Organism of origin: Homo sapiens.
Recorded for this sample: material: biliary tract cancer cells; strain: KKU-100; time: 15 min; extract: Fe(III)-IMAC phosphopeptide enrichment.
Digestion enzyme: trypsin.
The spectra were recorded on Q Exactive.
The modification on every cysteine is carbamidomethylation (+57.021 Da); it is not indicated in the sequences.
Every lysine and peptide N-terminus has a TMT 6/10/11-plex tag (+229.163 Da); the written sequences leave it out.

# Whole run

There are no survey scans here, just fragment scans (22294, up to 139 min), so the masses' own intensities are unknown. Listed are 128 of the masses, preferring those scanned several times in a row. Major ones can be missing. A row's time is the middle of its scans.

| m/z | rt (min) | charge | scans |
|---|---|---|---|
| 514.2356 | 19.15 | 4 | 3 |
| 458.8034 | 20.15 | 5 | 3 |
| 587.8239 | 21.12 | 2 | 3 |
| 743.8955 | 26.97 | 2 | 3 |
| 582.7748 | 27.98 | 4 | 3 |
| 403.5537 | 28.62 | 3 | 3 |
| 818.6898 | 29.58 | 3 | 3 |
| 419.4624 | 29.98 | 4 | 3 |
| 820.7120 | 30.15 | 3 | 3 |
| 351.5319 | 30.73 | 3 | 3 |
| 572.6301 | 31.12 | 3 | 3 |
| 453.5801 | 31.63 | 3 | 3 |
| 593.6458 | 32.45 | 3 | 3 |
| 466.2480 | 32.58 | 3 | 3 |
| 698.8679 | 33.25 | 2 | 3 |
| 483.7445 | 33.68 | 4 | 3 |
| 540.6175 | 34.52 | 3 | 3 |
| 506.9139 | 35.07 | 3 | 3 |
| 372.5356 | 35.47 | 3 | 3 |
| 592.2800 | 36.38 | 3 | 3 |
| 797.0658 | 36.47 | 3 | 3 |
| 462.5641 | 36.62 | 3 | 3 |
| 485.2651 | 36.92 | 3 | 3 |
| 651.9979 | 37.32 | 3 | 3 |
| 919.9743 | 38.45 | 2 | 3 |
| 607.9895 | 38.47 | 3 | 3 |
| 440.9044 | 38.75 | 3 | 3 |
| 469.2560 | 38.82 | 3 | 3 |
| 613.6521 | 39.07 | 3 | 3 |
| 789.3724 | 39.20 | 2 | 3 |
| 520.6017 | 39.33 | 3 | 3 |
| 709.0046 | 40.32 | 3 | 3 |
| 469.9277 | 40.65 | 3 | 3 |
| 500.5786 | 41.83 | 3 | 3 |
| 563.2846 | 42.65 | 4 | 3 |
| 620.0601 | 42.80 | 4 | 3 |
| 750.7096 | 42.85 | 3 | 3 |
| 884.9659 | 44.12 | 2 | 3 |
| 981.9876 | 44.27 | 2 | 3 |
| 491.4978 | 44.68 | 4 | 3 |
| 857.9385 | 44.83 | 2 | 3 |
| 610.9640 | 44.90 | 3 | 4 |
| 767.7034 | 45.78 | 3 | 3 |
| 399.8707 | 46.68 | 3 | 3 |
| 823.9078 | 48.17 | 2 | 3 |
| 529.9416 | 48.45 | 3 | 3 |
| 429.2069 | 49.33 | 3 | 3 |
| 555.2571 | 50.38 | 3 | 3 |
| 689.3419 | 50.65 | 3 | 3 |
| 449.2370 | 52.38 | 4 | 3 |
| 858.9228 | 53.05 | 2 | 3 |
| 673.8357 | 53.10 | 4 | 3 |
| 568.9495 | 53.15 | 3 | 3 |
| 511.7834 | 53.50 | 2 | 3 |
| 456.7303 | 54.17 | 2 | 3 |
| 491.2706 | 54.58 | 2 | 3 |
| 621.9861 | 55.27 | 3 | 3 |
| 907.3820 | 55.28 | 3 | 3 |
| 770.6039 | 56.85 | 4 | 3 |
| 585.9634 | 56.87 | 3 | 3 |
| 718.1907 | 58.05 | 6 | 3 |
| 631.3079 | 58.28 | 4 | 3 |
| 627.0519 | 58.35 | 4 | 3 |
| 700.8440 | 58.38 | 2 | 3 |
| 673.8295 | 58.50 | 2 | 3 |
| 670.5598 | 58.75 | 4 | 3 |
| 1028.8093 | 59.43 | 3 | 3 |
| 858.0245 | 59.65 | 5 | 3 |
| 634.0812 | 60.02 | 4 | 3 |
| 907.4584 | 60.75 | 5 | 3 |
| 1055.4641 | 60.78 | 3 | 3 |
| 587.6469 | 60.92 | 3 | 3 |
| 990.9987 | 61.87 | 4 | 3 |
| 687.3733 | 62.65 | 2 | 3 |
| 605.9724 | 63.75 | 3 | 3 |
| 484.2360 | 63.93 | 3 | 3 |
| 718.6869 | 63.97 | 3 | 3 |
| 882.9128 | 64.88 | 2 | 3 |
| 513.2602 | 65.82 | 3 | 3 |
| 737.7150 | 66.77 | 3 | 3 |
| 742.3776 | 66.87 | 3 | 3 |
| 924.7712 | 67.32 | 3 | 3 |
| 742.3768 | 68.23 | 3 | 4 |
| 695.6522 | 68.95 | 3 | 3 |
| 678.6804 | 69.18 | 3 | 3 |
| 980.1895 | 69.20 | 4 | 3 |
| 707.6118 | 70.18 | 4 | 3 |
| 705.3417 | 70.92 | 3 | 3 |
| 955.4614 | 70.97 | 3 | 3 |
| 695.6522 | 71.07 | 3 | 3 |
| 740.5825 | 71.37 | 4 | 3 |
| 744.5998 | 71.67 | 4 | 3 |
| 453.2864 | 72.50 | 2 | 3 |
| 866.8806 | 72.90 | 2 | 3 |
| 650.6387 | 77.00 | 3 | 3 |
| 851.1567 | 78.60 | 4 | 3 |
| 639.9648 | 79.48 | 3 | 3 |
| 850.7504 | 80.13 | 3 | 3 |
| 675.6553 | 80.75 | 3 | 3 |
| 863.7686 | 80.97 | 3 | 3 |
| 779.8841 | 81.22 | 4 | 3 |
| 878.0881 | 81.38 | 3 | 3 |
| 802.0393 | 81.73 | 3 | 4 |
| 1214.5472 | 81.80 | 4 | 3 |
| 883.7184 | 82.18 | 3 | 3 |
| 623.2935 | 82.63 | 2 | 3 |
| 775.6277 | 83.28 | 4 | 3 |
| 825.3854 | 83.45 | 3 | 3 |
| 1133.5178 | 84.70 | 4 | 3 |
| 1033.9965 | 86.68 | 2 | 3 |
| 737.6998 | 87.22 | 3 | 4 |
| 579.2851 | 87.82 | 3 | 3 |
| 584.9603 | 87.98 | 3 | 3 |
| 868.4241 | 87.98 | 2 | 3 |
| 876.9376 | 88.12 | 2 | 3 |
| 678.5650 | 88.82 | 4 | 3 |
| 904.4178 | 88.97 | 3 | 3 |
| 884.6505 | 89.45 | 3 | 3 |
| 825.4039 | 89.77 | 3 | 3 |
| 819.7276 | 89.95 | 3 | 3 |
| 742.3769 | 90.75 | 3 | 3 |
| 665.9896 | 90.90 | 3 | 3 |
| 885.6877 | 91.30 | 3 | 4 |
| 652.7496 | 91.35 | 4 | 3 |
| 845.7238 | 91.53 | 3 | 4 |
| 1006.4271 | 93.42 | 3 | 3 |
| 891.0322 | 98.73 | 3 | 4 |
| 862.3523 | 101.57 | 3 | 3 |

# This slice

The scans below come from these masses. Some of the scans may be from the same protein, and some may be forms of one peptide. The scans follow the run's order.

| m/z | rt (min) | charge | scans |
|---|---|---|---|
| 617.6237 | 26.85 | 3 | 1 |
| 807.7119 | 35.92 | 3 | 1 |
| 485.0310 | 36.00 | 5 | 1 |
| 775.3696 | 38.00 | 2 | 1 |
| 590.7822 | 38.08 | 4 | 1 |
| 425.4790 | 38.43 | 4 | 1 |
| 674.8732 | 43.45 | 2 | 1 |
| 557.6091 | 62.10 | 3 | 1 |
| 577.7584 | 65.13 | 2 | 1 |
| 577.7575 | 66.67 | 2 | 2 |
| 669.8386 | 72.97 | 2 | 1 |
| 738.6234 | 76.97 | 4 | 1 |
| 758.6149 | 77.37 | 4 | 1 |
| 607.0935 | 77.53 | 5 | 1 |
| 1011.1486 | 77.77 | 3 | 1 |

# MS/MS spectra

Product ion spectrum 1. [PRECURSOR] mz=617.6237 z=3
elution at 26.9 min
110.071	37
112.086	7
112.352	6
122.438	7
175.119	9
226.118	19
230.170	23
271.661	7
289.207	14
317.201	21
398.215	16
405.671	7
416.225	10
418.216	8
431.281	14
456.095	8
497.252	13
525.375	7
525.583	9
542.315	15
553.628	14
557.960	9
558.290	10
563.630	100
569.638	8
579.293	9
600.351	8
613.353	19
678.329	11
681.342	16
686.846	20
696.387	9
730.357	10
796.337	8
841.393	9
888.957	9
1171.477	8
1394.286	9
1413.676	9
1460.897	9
ID: SPQAM(+15.99)ASHGS(+79.97)RPGSR (confidence 50%); alternatively SPQAM(+15.99)ASHGSRPGS(+79.97)R (confidence 45%)
Protein: Protocadherin Fat 4 (FAT4, Q6V0I7)
Matched peaks (best match):
  110.071 immonium H
  112.086 immonium R-NH3
  175.119 y1
  230.170 cleaved tag
  289.207 a1
  317.201 b1
  398.215 y4-H2O
  416.225 y4
  418.216 y8-H3PO4++
  497.252 y10-H3PO4++
  542.315 b3
  613.353 b4
  696.387 b5-CH4SO
  796.337 y7

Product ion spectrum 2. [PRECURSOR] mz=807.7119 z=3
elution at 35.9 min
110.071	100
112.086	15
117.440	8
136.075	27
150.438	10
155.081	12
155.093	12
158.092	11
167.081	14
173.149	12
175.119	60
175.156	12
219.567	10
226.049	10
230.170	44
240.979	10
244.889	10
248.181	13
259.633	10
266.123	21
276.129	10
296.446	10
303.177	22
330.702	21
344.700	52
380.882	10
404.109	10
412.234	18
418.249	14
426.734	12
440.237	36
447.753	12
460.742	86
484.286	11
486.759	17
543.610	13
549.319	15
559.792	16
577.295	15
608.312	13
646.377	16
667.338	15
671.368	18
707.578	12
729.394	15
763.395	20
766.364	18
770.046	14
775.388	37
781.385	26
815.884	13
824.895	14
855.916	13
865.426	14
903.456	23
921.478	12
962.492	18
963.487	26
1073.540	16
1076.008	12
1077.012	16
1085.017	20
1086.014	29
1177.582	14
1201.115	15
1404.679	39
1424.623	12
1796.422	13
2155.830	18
ID: TSNRYS(+79.97)PESQAQSVHHQR (confidence 90%); alternatively TSNRY(+79.97)SPESQAQSVHHQR (confidence 5%)
Protein: Nuclear receptor corepressor 1 (NCOR1, O75376)
Matched peaks (best match):
  110.071 immonium H
  112.086 immonium R-NH3
  136.075 immonium Y
  158.092 y1-NH3
  175.119 y1
  230.170 cleaved tag
  303.177 y2
  344.700 b4++
  418.249 b2
  440.237 y3
  460.742 b6-H3PO4++
  577.295 y4
  671.368 b4-NH3
  763.395 y6
  962.492 y8
  1177.582 y10

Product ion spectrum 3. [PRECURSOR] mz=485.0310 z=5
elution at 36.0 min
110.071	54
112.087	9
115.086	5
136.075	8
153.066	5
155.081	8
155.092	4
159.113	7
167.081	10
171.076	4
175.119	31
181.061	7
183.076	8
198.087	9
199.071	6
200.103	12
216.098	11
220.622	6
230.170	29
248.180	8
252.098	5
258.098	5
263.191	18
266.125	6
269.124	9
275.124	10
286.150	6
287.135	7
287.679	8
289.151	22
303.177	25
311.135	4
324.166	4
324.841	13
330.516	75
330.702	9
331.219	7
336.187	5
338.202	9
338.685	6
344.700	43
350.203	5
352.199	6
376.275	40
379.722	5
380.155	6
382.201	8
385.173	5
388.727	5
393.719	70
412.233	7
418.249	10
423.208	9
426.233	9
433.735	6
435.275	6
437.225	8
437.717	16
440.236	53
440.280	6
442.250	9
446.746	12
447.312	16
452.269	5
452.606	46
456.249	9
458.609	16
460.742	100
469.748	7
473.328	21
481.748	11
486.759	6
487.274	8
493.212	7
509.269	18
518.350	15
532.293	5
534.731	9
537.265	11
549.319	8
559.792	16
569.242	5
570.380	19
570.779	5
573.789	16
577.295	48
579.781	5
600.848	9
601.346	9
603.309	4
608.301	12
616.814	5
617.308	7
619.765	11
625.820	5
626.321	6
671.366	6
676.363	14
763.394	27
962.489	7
The same neutral mass as scan 2, in a different charge state and at about the same time. The peaks in common include scan 2's b2, b4++, y1, y2, y3, y4, y6 and y8.
ID: TSNRYS(+79.97)PESQAQSVHHQR (confidence 99%)
Protein: Nuclear receptor corepressor 1 (NCOR1, O75376)
Matched peaks:
  110.071 immonium H
  112.087 immonium R-NH3
  136.075 immonium Y
  175.119 y1
  198.087 SQ-H2O internal
  200.103 QA internal
  216.098 SQ internal
  220.622 y3++
  230.170 cleaved tag
  266.125 HQ internal
  269.124 SQA-H2O internal
  275.124 HH internal
  286.150 y2-NH3
  287.135 SQA internal
  289.151 y4++
  303.177 y2
  324.166 SVH internal
  331.219 b1
  336.187 b4-NH3++
  338.685 y5++
  344.700 b4++
  382.201 y6++
  418.249 b2
  423.208 y3-NH3
  426.233 b5++
  437.225 y7-H2O++
  437.717 y7-NH3++
  440.236 y3
  460.742 b6-H3PO4++
  481.748 y8++
  509.269 b7-H3PO4++
  532.293 b3
  537.265 y9-NH3++
  573.789 b8-H3PO4++
  577.295 y4
  617.308 b9-H3PO4++
  671.366 b4-NH3
  676.363 y5
  763.394 y6
  962.489 y8

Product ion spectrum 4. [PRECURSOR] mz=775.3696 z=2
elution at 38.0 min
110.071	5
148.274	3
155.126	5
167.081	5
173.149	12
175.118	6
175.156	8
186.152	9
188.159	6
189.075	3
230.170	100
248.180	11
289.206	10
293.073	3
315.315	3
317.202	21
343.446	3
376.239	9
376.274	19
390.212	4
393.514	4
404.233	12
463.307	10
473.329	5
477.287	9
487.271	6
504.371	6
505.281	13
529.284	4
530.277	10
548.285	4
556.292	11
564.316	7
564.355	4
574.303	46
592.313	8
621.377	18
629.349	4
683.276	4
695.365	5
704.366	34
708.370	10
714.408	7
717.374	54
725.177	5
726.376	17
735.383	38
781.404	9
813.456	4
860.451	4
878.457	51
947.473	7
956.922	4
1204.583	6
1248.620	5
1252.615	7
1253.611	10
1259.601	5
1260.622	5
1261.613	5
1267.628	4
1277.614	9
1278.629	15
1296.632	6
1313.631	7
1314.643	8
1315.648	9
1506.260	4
ID: SSTS(+79.97)PCGTSK (confidence 99%)
Protein: Nuclear receptor corepressor 1 (NCOR1, O75376)
Matched peaks:
  230.170 cleaved tag
  289.206 a1
  317.202 b1
  376.239 a2
  376.274 y1
  404.233 b2
  463.307 y2
  477.287 a3
  487.271 b3-H2O
  505.281 b3
  564.355 y3
  574.303 b4-H3PO4
  621.377 y4
  726.376 parent-H3PO4++
  781.404 y5
  860.451 y6-H2O
  878.457 y6
  947.473 y7-H3PO4

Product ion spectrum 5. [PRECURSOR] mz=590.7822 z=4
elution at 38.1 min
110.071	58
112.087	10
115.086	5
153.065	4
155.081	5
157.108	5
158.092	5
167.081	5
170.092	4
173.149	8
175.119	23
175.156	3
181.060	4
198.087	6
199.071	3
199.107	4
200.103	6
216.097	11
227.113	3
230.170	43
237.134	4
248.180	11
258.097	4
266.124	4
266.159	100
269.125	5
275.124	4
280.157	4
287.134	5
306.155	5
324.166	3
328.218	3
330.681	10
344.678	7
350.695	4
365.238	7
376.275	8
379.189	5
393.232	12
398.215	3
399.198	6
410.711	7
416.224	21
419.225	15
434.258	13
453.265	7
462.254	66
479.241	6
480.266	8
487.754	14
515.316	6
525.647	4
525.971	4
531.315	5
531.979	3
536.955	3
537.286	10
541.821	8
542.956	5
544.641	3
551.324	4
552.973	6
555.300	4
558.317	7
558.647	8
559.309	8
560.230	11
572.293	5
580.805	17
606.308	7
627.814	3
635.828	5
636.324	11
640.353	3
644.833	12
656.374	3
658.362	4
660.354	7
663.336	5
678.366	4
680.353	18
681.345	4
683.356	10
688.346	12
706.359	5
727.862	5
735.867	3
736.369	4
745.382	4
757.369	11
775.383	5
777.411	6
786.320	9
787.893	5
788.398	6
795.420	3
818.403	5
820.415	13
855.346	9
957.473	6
ID: YS(+79.97)PESQAQSVHHQRPGSR (confidence 99%)
Protein: Nuclear receptor corepressor 1 (NCOR1, O75376)
Matched peaks:
  110.071 immonium H
  112.087 immonium R-NH3
  155.081 PG internal
  157.108 y1-H2O
  158.092 y1-NH3
  175.119 y1
  198.087 SQ-H2O internal
  200.103 y4-NH3++
  216.097 SQ internal
  230.170 cleaved tag
  237.134 VH internal
  266.124 HQ internal
  269.125 SQA-H2O internal
  275.124 HH internal
  287.134 SQA internal
  306.155 SVH-H2O internal
  324.166 SVH internal
  350.695 y6++
  365.238 a1
  393.232 b1
  398.215 y4-H2O
  399.198 y4-NH3
  410.711 y7-NH3++
  416.224 y4
  419.225 y7++
  462.254 b2-H3PO4
  479.241 y8-NH3++
  487.754 y8++
  537.286 y9++
  555.300 y5-NH3
  559.309 b3-H3PO4
  560.230 b2
  572.293 y10-NH3++
  580.805 y10++
  635.828 y11-H2O++
  636.324 y11-NH3++
  644.833 y11++
  680.353 y12++
  683.356 y6-NH3
  688.346 b4-H3PO4
  735.867 y13-NH3++
  736.369 y13-NH3++ isotope
  775.383 b5-H3PO4
  786.320 b4
  787.893 y14++
  788.398 y14++ isotope
  820.415 y7-NH3
  855.346 b5-H2O
  957.473 y8-NH3

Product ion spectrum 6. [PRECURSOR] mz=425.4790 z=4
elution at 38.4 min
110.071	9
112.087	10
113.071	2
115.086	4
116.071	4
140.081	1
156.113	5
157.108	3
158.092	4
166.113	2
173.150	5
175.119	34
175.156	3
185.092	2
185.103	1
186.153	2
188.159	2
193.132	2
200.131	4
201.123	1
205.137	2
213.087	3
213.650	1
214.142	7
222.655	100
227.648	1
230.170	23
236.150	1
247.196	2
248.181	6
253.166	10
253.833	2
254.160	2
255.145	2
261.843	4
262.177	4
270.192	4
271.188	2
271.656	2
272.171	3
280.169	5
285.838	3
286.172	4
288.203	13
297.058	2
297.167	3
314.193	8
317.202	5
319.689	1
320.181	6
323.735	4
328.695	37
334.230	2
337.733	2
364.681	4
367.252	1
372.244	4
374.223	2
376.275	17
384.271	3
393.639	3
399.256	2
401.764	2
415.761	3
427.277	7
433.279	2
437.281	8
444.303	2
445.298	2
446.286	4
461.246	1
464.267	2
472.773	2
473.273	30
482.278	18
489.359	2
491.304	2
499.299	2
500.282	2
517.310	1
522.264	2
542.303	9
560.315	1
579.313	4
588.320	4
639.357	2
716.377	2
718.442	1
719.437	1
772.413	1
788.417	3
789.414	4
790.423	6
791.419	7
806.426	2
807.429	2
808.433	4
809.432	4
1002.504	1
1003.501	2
ID: SKS(+79.97)SDPDLRR (confidence 80%); alternatively SKSS(+79.97)DPDLRR (confidence 15%)
Protein: Zinc finger C3H1 domain-containing protein (ZFC3H1, O60293)
Matched peaks (best match):
  112.087 immonium R-NH3
  157.108 y1-H2O
  158.092 y1-NH3
  166.113 y2++
  175.119 y1
  185.092 DP-CO internal
  213.087 DP internal
  214.142 y3-NH3++
  222.655 y3++
  230.170 cleaved tag
  270.192 LR internal
  271.656 y4-NH3++
  280.169 y4++
  314.193 y2-NH3
  317.202 b1
  319.689 y5-H2O++
  320.181 y5-NH3++
  328.695 y5++
  337.733 b2++
  372.244 b3-H3PO4++
  415.761 b4-H3PO4++
  427.277 y3-NH3
  444.303 y3
  473.273 b5-H3PO4++
  522.264 b5++
  542.303 y4-NH3
  579.313 b7-H3PO4++
  639.357 y5-NH3

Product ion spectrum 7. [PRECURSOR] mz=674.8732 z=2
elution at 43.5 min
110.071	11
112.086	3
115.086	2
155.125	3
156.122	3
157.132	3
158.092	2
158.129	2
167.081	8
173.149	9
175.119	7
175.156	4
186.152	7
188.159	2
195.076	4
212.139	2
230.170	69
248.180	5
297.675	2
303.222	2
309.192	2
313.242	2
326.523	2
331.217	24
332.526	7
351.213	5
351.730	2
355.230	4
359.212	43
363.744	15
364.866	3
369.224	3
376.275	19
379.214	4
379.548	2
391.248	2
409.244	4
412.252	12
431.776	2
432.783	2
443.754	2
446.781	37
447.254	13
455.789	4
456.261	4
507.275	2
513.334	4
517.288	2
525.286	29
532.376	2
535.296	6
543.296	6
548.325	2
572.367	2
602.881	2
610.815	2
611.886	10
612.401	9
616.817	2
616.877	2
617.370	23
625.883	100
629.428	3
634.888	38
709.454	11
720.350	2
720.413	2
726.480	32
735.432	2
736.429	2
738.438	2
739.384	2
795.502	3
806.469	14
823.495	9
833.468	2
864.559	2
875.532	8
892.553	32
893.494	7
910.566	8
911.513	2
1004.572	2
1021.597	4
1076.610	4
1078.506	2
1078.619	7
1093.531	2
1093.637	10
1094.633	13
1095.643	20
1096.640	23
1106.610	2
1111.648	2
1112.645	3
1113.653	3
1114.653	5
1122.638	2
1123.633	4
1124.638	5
ID: EPS(+79.97)PPRK (confidence 99%)
Protein: Zinc finger C3H1 domain-containing protein (ZFC3H1, O60293)
Matched peaks:
  112.086 immonium R-NH3
  230.170 cleaved tag
  331.217 a1
  351.213 PPR internal
  355.230 y4-NH3++
  359.212 b1
  363.744 y4++
  376.275 y1
  446.781 y6-H3PO4++
  456.261 b2
  525.286 b3-H3PO4
  532.376 y2
  612.401 y3-NH3
  625.883 parent-H3PO4++
  629.428 y3
  709.454 y4-NH3
  726.480 y4
  795.502 y5-H3PO4
  892.553 y6-H3PO4

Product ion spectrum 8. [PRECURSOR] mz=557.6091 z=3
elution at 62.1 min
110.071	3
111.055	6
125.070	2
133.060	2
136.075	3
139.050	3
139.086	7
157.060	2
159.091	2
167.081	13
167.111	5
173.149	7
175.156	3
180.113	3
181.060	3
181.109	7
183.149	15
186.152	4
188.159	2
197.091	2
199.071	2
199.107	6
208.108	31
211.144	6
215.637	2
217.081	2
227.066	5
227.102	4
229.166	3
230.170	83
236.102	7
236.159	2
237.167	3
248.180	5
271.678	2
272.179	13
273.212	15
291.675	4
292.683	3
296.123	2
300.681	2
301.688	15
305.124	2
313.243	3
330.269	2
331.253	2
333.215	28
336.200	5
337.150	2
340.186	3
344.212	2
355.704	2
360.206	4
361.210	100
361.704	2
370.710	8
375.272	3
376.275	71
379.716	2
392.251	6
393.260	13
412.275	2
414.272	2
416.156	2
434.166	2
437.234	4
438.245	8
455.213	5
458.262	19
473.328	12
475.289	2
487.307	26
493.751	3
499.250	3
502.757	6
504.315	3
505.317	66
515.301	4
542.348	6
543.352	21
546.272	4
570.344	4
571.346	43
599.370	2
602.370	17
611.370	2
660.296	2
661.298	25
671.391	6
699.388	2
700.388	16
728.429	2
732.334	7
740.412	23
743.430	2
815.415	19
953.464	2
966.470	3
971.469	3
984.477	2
ID: MPIEDSS(+79.97)PEK (confidence 95%)
Protein: Nuclear receptor corepressor 1 (NCOR1, O75376)
Matched peaks:
  183.149 PI-CO internal
  199.107 PE-CO internal
  211.144 PI internal
  227.102 PE internal
  230.170 cleaved tag
  292.683 y3-H2O++
  301.688 y3++
  333.215 a1
  336.200 y4-H3PO4++
  340.186 PIE internal
  361.210 b1
  376.275 y1
  379.716 y5-H3PO4++
  455.213 PIED internal
  458.262 b2
  487.307 y2-H2O
  505.317 y2
  543.352 a3
  571.346 b3
  602.370 y3
  671.391 y4-H3PO4
  700.388 b4
  815.415 b5
  971.469 b7-H3PO4

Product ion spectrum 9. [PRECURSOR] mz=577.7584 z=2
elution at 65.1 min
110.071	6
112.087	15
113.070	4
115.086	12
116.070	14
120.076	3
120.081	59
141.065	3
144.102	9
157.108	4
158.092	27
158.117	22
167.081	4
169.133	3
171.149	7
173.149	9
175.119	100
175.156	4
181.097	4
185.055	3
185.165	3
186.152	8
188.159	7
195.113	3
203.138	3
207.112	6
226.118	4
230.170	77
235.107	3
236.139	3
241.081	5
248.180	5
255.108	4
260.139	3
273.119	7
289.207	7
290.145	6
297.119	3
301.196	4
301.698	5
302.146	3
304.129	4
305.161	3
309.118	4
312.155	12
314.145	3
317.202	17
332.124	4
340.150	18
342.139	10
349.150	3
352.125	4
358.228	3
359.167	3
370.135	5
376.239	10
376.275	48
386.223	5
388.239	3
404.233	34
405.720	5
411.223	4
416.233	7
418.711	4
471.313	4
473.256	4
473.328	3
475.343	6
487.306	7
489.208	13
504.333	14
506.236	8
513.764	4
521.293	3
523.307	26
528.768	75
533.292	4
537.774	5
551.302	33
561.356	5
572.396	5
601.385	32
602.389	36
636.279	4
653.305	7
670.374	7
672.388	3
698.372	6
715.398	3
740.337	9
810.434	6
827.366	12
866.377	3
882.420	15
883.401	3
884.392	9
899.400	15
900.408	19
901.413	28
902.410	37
ID: SSFFS(+79.97)DR (confidence 99%)
Protein: ATP-dependent RNA helicase DDX3X (DDX3X, O00571)
Matched peaks:
  112.087 immonium R-NH3
  120.081 immonium F
  157.108 y1-H2O
  158.092 y1-NH3
  175.119 y1
  230.170 cleaved tag
  273.119 y2-NH3
  289.207 a1
  290.145 y2
  317.202 b1
  359.167 y3-H3PO4
  376.239 a2
  386.223 b2-H2O
  404.233 b2
  506.236 y4-H3PO4
  523.307 a3
  528.768 parent-H3PO4++
  533.292 b3-H2O
  551.302 b3
  653.305 y5-H3PO4
  670.374 a4
  698.372 b4
  740.337 y6-H3PO4
  882.420 b6-H3PO4

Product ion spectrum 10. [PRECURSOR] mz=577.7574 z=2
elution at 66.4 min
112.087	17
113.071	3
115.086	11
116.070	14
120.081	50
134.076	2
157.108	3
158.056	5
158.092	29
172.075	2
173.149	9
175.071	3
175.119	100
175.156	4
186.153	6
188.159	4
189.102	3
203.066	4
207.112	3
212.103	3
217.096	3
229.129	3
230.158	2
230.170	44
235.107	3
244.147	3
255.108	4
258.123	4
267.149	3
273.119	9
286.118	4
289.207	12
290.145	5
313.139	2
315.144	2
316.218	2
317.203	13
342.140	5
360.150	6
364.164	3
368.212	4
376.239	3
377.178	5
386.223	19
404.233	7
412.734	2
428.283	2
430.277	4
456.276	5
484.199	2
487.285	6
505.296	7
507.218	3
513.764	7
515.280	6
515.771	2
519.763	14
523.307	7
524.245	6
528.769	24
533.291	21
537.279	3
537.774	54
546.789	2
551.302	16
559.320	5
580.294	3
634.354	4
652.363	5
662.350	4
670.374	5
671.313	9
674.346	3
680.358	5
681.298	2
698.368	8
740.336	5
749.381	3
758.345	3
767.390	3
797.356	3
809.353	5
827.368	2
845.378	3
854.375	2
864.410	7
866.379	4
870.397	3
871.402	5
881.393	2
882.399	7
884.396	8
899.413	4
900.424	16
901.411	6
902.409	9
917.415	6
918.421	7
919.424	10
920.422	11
The same precursor as scan 9. A modification may sit on another residue here, which would move the fragments between the two sites. Shared peaks include scan 9's b1, y1 and y2.
ID: SS(+79.97)FFSDR (confidence 95%)
Protein: ATP-dependent RNA helicase DDX3X (DDX3X, O00571)
Matched peaks:
  112.087 immonium R-NH3
  120.081 immonium F
  157.108 y1-H2O
  158.092 y1-NH3
  175.119 y1
  230.170 cleaved tag
  273.119 y2-NH3
  289.207 a1
  290.145 y2
  317.203 b1
  360.150 y3-NH3
  377.178 y3
  386.223 b2-H3PO4
  484.199 b2
  507.218 y4-NH3
  524.245 y4
  528.769 parent-H3PO4++
  533.291 b3-H3PO4
  671.313 y5
  680.358 b4-H3PO4
  740.336 y6-H3PO4
  767.390 b5-H3PO4

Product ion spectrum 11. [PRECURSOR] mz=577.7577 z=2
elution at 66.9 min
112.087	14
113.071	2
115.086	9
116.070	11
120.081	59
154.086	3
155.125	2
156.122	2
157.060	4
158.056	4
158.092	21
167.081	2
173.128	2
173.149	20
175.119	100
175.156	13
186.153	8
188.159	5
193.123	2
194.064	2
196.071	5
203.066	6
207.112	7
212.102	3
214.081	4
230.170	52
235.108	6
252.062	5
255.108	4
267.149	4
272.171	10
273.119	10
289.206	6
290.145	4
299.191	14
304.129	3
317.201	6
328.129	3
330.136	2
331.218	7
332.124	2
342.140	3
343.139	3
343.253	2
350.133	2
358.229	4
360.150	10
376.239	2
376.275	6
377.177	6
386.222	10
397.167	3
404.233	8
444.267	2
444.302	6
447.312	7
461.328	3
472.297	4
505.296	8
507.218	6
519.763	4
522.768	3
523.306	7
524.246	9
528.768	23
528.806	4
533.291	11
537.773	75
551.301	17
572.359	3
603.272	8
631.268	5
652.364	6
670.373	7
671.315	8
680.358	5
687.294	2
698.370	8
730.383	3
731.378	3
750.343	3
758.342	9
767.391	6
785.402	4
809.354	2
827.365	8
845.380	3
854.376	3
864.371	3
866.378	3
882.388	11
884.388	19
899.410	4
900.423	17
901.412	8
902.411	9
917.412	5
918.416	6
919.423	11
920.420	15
Same precursor as scan 10. A modification may sit on another residue here, which would move the fragments between the two sites. The peaks in common include scan 10's y1, y2, y3, y4 and y5.
ID: S(+79.97)SFFSDR (confidence 95%)
Protein: ATP-dependent RNA helicase DDX3X (DDX3X, O00571)
Matched peaks:
  112.087 immonium R-NH3
  120.081 immonium F
  158.092 y1-NH3
  175.119 y1
  230.170 cleaved tag
  273.119 y2-NH3
  290.145 y2
  332.124 FSD-H2O internal
  350.133 FSD internal
  360.150 y3-NH3
  377.177 y3
  386.222 b2-H3PO4
  397.167 b1
  507.218 y4-NH3
  524.246 y4
  528.768 parent-H3PO4++
  533.291 b3-H3PO4
  603.272 a3
  631.268 b3
  671.315 y5
  680.358 b4-H3PO4
  758.342 y6
  767.391 b5-H3PO4

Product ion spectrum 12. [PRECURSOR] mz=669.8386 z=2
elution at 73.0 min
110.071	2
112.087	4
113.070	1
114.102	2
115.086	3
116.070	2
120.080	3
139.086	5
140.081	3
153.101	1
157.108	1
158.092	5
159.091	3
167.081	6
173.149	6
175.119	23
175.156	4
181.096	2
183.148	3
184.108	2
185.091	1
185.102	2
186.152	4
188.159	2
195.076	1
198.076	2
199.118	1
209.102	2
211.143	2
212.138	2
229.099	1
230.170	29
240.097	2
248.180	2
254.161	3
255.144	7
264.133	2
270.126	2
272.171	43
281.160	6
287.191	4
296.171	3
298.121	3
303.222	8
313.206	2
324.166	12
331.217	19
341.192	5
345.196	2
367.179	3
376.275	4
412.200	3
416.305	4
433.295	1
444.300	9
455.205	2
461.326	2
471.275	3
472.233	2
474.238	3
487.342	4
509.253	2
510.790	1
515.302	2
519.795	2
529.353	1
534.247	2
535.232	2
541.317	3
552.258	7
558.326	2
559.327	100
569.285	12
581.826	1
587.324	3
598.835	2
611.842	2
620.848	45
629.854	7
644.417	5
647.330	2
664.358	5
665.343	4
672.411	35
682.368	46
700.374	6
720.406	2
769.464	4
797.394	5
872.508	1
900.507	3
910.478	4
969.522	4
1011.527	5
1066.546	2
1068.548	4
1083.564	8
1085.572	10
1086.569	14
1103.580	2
ID: none found

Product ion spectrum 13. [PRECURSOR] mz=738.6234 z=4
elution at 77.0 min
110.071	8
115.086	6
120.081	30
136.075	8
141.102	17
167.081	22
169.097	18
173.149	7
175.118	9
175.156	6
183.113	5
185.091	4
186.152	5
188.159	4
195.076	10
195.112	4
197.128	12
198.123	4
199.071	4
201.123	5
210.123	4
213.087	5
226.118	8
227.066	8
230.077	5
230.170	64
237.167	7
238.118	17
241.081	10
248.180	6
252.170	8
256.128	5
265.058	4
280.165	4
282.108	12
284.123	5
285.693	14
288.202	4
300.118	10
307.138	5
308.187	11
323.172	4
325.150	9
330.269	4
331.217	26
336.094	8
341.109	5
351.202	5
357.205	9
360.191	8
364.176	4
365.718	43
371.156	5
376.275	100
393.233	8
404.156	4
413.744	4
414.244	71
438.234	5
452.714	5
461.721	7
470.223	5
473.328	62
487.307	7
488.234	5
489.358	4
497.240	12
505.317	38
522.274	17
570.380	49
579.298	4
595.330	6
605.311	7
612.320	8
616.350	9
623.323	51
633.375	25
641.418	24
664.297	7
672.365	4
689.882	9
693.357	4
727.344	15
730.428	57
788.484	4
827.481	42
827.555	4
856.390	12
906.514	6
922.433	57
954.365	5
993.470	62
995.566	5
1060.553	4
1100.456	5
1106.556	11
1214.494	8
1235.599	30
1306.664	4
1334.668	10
ID: YETPSDAIEVIS(+79.97)PASSPAPPQEK (confidence 60%); alternatively YETPSDAIEVISPASS(+79.97)PAPPQEK (confidence 30%); alternatively YETPSDAIEVISPAS(+79.97)SPAPPQEK (confidence 10%)
Protein: Nuclear receptor corepressor 1 (NCOR1, O75376)
Matched peaks (best match):
  136.075 immonium Y
  141.102 PA-CO internal
  167.081 PS-H2O internal
  169.097 PA internal
  185.091 PS internal
  195.112 PP internal
  198.123 PQ-CO internal
  226.118 PQ internal
  230.170 cleaved tag
  238.118 PAS-H2O internal
  256.128 PAS internal
  265.058 S(+79.97)P internal
  282.108 PSD-H2O internal
  300.118 PSD internal
  308.187 y3-H2O++
  323.172 PPQ internal
  336.094 S(+79.97)PA internal
  357.205 y4-NH3++
  365.718 y4++
  371.156 PSDA internal
  376.275 y1
  393.233 b1
  414.244 y5++
  487.307 y2-H2O
  505.317 y2
  522.274 b2
  595.330 a3
  605.311 b3-H2O
  612.320 y10-NH3++
  616.350 y3-NH3
  623.323 b3
  633.375 y3
  730.428 y4
  827.481 y5
  922.433 b6
  993.470 b7
  995.566 y7
  1106.556 b8
  1235.599 b9
  1306.664 a10
  1334.668 b10

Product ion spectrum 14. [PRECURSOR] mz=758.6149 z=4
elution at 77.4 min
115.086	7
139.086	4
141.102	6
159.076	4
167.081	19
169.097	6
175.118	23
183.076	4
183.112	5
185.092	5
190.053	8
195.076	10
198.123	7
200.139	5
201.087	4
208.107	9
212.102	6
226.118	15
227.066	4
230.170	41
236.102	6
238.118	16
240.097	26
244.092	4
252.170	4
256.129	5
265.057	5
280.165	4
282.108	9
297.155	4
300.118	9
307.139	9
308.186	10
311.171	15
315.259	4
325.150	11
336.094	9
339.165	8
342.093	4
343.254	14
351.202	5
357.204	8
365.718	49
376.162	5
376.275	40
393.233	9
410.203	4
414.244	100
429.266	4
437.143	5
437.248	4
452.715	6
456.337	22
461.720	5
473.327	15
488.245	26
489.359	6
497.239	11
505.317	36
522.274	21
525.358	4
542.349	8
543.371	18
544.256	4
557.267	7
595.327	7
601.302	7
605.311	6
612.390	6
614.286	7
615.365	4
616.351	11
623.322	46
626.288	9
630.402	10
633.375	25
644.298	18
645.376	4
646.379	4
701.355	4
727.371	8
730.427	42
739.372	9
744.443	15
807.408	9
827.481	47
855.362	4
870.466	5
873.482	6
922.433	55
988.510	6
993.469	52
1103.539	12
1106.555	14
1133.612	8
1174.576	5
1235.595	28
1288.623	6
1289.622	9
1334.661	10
ID: YETPSDAIEVIS(+79.97)PASS(+79.97)PAPPQEK (confidence 55%); alternatively YETPSDAIEVISPAS(+79.97)S(+79.97)PAPPQEK (confidence 20%); alternatively YETPSDAIEVIS(+79.97)PAS(+79.97)SPAPPQEK (confidence 20%)
Protein: Nuclear receptor corepressor 1 (NCOR1, O75376)
Matched peaks (best match):
  141.102 PA-CO internal
  159.076 AS internal
  167.081 PS-H2O internal
  169.097 PA internal
  185.092 PS internal
  198.123 PQ-CO internal
  226.118 PQ internal
  230.170 cleaved tag
  238.118 PAS-H2O internal
  256.129 PAS internal
  265.057 S(+79.97)P internal
  282.108 PSD-H2O internal
  300.118 PSD internal
  308.186 y3-H2O++
  336.094 S(+79.97)PA internal
  357.204 y4-NH3++
  365.718 y4++
  376.275 y1
  393.233 b1
  414.244 y5++
  505.317 y2
  522.274 b2
  595.327 a3
  605.311 b3-H2O
  615.365 y3-H2O
  616.351 y3-NH3
  623.322 b3
  633.375 y3
  730.427 y4
  807.408 b5
  827.481 y5
  922.433 b6
  993.469 b7
  1106.555 b8
  1235.595 b9
  1334.661 b10

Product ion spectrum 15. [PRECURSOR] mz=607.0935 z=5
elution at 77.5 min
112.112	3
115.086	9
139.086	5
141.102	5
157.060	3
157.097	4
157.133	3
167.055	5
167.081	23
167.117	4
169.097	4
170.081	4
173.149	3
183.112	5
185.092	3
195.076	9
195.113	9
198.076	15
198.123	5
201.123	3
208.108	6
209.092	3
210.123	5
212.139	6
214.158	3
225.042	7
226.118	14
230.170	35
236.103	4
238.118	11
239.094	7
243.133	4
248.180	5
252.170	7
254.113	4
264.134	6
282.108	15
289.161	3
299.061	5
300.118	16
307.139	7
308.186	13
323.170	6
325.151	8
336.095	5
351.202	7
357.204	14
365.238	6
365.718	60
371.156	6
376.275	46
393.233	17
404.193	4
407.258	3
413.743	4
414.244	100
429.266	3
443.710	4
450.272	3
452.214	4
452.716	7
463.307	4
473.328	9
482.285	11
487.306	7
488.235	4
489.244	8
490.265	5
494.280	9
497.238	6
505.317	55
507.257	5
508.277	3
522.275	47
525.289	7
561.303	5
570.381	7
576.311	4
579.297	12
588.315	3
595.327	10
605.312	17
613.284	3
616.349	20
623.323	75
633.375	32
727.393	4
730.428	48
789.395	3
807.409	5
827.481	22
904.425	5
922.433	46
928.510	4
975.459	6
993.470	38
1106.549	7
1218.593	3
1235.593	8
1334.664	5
ID: YETPSDAIEVIS(+79.97)PASS(+79.97)PAPPQEK (confidence 65%); alternatively YETPSDAIEVIS(+79.97)PAS(+79.97)SPAPPQEK (confidence 20%); alternatively YETPSDAIEVISPAS(+79.97)S(+79.97)PAPPQEK (confidence 10%)
Protein: Nuclear receptor corepressor 1 (NCOR1, O75376)
Matched peaks (best match):
  141.102 PA-CO internal
  157.097 PS-CO internal
  167.081 PS-H2O internal
  167.117 PP-CO internal
  169.097 PA internal
  185.092 PS internal
  195.113 PP internal
  198.123 PQ-CO internal
  226.118 PQ internal
  230.170 cleaved tag
  243.133 IE internal
  282.108 PSD-H2O internal
  300.118 PSD internal
  308.186 y3-H2O++
  323.170 PPQ internal
  336.095 S(+79.97)PA internal
  357.204 y4-NH3++
  365.238 a1
  365.718 y4++
  371.156 PSDA internal
  376.275 y1
  393.233 b1
  414.244 y5++
  452.214 PPQE internal
  487.306 y2-H2O
  494.280 a2
  505.317 y2
  522.275 b2
  576.311 y9-H3PO4++
  595.327 a3
  605.312 b3-H2O
  613.284 PSDAIE internal
  616.349 y3-NH3
  623.323 b3
  633.375 y3
  730.428 y4
  789.395 b5-H2O
  807.409 b5
  827.481 y5
  904.425 b6-H2O
  922.433 b6
  975.459 b7-H2O
  993.470 b7
  1106.549 b8
  1235.593 b9
  1334.664 b10

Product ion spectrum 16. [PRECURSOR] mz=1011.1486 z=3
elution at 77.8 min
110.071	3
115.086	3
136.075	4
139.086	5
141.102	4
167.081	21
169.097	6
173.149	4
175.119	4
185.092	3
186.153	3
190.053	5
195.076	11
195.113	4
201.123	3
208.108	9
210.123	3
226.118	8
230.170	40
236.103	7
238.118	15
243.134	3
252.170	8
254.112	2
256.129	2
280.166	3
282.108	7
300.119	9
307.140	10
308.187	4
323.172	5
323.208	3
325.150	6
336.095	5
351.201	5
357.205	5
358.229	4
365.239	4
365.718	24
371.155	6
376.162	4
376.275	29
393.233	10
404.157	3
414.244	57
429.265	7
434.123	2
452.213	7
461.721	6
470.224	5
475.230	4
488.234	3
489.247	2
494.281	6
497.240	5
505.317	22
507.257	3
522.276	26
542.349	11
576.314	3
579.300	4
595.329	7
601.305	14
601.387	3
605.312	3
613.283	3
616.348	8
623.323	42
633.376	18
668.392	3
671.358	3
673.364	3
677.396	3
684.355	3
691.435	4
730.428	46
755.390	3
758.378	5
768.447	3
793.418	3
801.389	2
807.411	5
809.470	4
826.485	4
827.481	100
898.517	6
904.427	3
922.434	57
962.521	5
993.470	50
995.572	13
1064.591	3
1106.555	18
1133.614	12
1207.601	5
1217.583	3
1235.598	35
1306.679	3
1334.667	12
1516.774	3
ID: YETPSDAIEVIS(+79.97)PASS(+79.97)PAPPQEK (confidence 80%); alternatively YETPSDAIEVIS(+79.97)PAS(+79.97)SPAPPQEK (confidence 10%); alternatively YETPSDAIEVISPAS(+79.97)S(+79.97)PAPPQEK (confidence 5%)
Protein: Nuclear receptor corepressor 1 (NCOR1, O75376)
Matched peaks (best match):
  136.075 immonium Y
  141.102 PA-CO internal
  167.081 PS-H2O internal
  169.097 PA internal
  185.092 PS internal
  195.113 PP internal
  226.118 PQ internal
  230.170 cleaved tag
  238.118 PAS-H2O internal
  243.134 IE internal
  256.129 PAS internal
  282.108 PSD-H2O internal
  300.119 PSD internal
  308.187 y3-H2O++
  323.172 PPQ internal
  336.095 S(+79.97)PA internal
  357.205 y4-NH3++
  365.239 a1
  365.718 y4++
  371.155 PSDA internal
  376.275 y1
  393.233 b1
  414.244 y5++
  452.213 PPQE internal
  494.281 a2
  505.317 y2
  522.276 b2
  576.314 y9-H3PO4++
  595.329 a3
  605.312 b3-H2O
  613.283 PSDAIE internal
  616.348 y3-NH3
  623.323 b3
  633.376 y3
  730.428 y4
  807.411 b5
  809.470 y5-H2O
  827.481 y5
  898.517 y6
  904.427 b6-H2O
  922.434 b6
  993.470 b7
  995.572 y7
  1064.591 y8-H3PO4
  1106.555 b8
  1207.601 a9
  1217.583 b9-H2O
  1235.598 b9
  1306.679 a10
  1334.667 b10
  1516.774 b12-H3PO4

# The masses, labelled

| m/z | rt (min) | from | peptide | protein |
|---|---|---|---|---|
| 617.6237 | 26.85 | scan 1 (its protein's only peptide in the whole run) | SPQAM(+15.99)ASHGS(+79.97)RPGSR (site uncertain) | FAT4 (rests on one peptide) |
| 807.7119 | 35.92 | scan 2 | TSNRYS(+79.97)PESQAQSVHHQR (site uncertain) | NCOR1 |
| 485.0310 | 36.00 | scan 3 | TSNRYS(+79.97)PESQAQSVHHQR | NCOR1 |
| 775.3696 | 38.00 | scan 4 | SSTS(+79.97)PCGTSK | NCOR1 |
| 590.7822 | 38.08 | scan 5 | YS(+79.97)PESQAQSVHHQRPGSR | NCOR1 |
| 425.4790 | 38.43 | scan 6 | SKS(+79.97)SDPDLRR (site uncertain) | ZFC3H1 |
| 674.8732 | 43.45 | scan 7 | EPS(+79.97)PPRK | ZFC3H1 |
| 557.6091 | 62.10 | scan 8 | MPIEDSS(+79.97)PEK | NCOR1 |
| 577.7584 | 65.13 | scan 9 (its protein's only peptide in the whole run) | SSFFS(+79.97)DR | DDX3X (rests on one peptide) |
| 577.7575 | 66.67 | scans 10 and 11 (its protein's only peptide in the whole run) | SS(+79.97)FFSDR | DDX3X (rests on one peptide) |
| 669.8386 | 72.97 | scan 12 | not assigned | - |
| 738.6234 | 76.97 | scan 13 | YETPSDAIEVIS(+79.97)PASSPAPPQEK (site uncertain) | NCOR1 |
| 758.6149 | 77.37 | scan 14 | YETPSDAIEVIS(+79.97)PASS(+79.97)PAPPQEK (site uncertain) | NCOR1 |
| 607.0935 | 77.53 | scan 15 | YETPSDAIEVIS(+79.97)PASS(+79.97)PAPPQEK (site uncertain) | NCOR1 |
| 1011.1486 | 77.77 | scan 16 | YETPSDAIEVIS(+79.97)PASS(+79.97)PAPPQEK (site uncertain) | NCOR1 |

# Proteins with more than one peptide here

- Scans 2, 3, 4, 5, 8, 13, 14, 15 and 16: 5 peptides of Nuclear receptor corepressor 1 (NCOR1, O75376). These scans cover residues 989-998, 1190-1199, 1966-1988 and 2097-2118 of its 2440 residues.
- Scans 6 and 7: 2 peptides of Zinc finger C3H1 domain-containing protein (ZFC3H1, O60293). These scans cover residues 192-198 and 500-509 of its 1989 residues.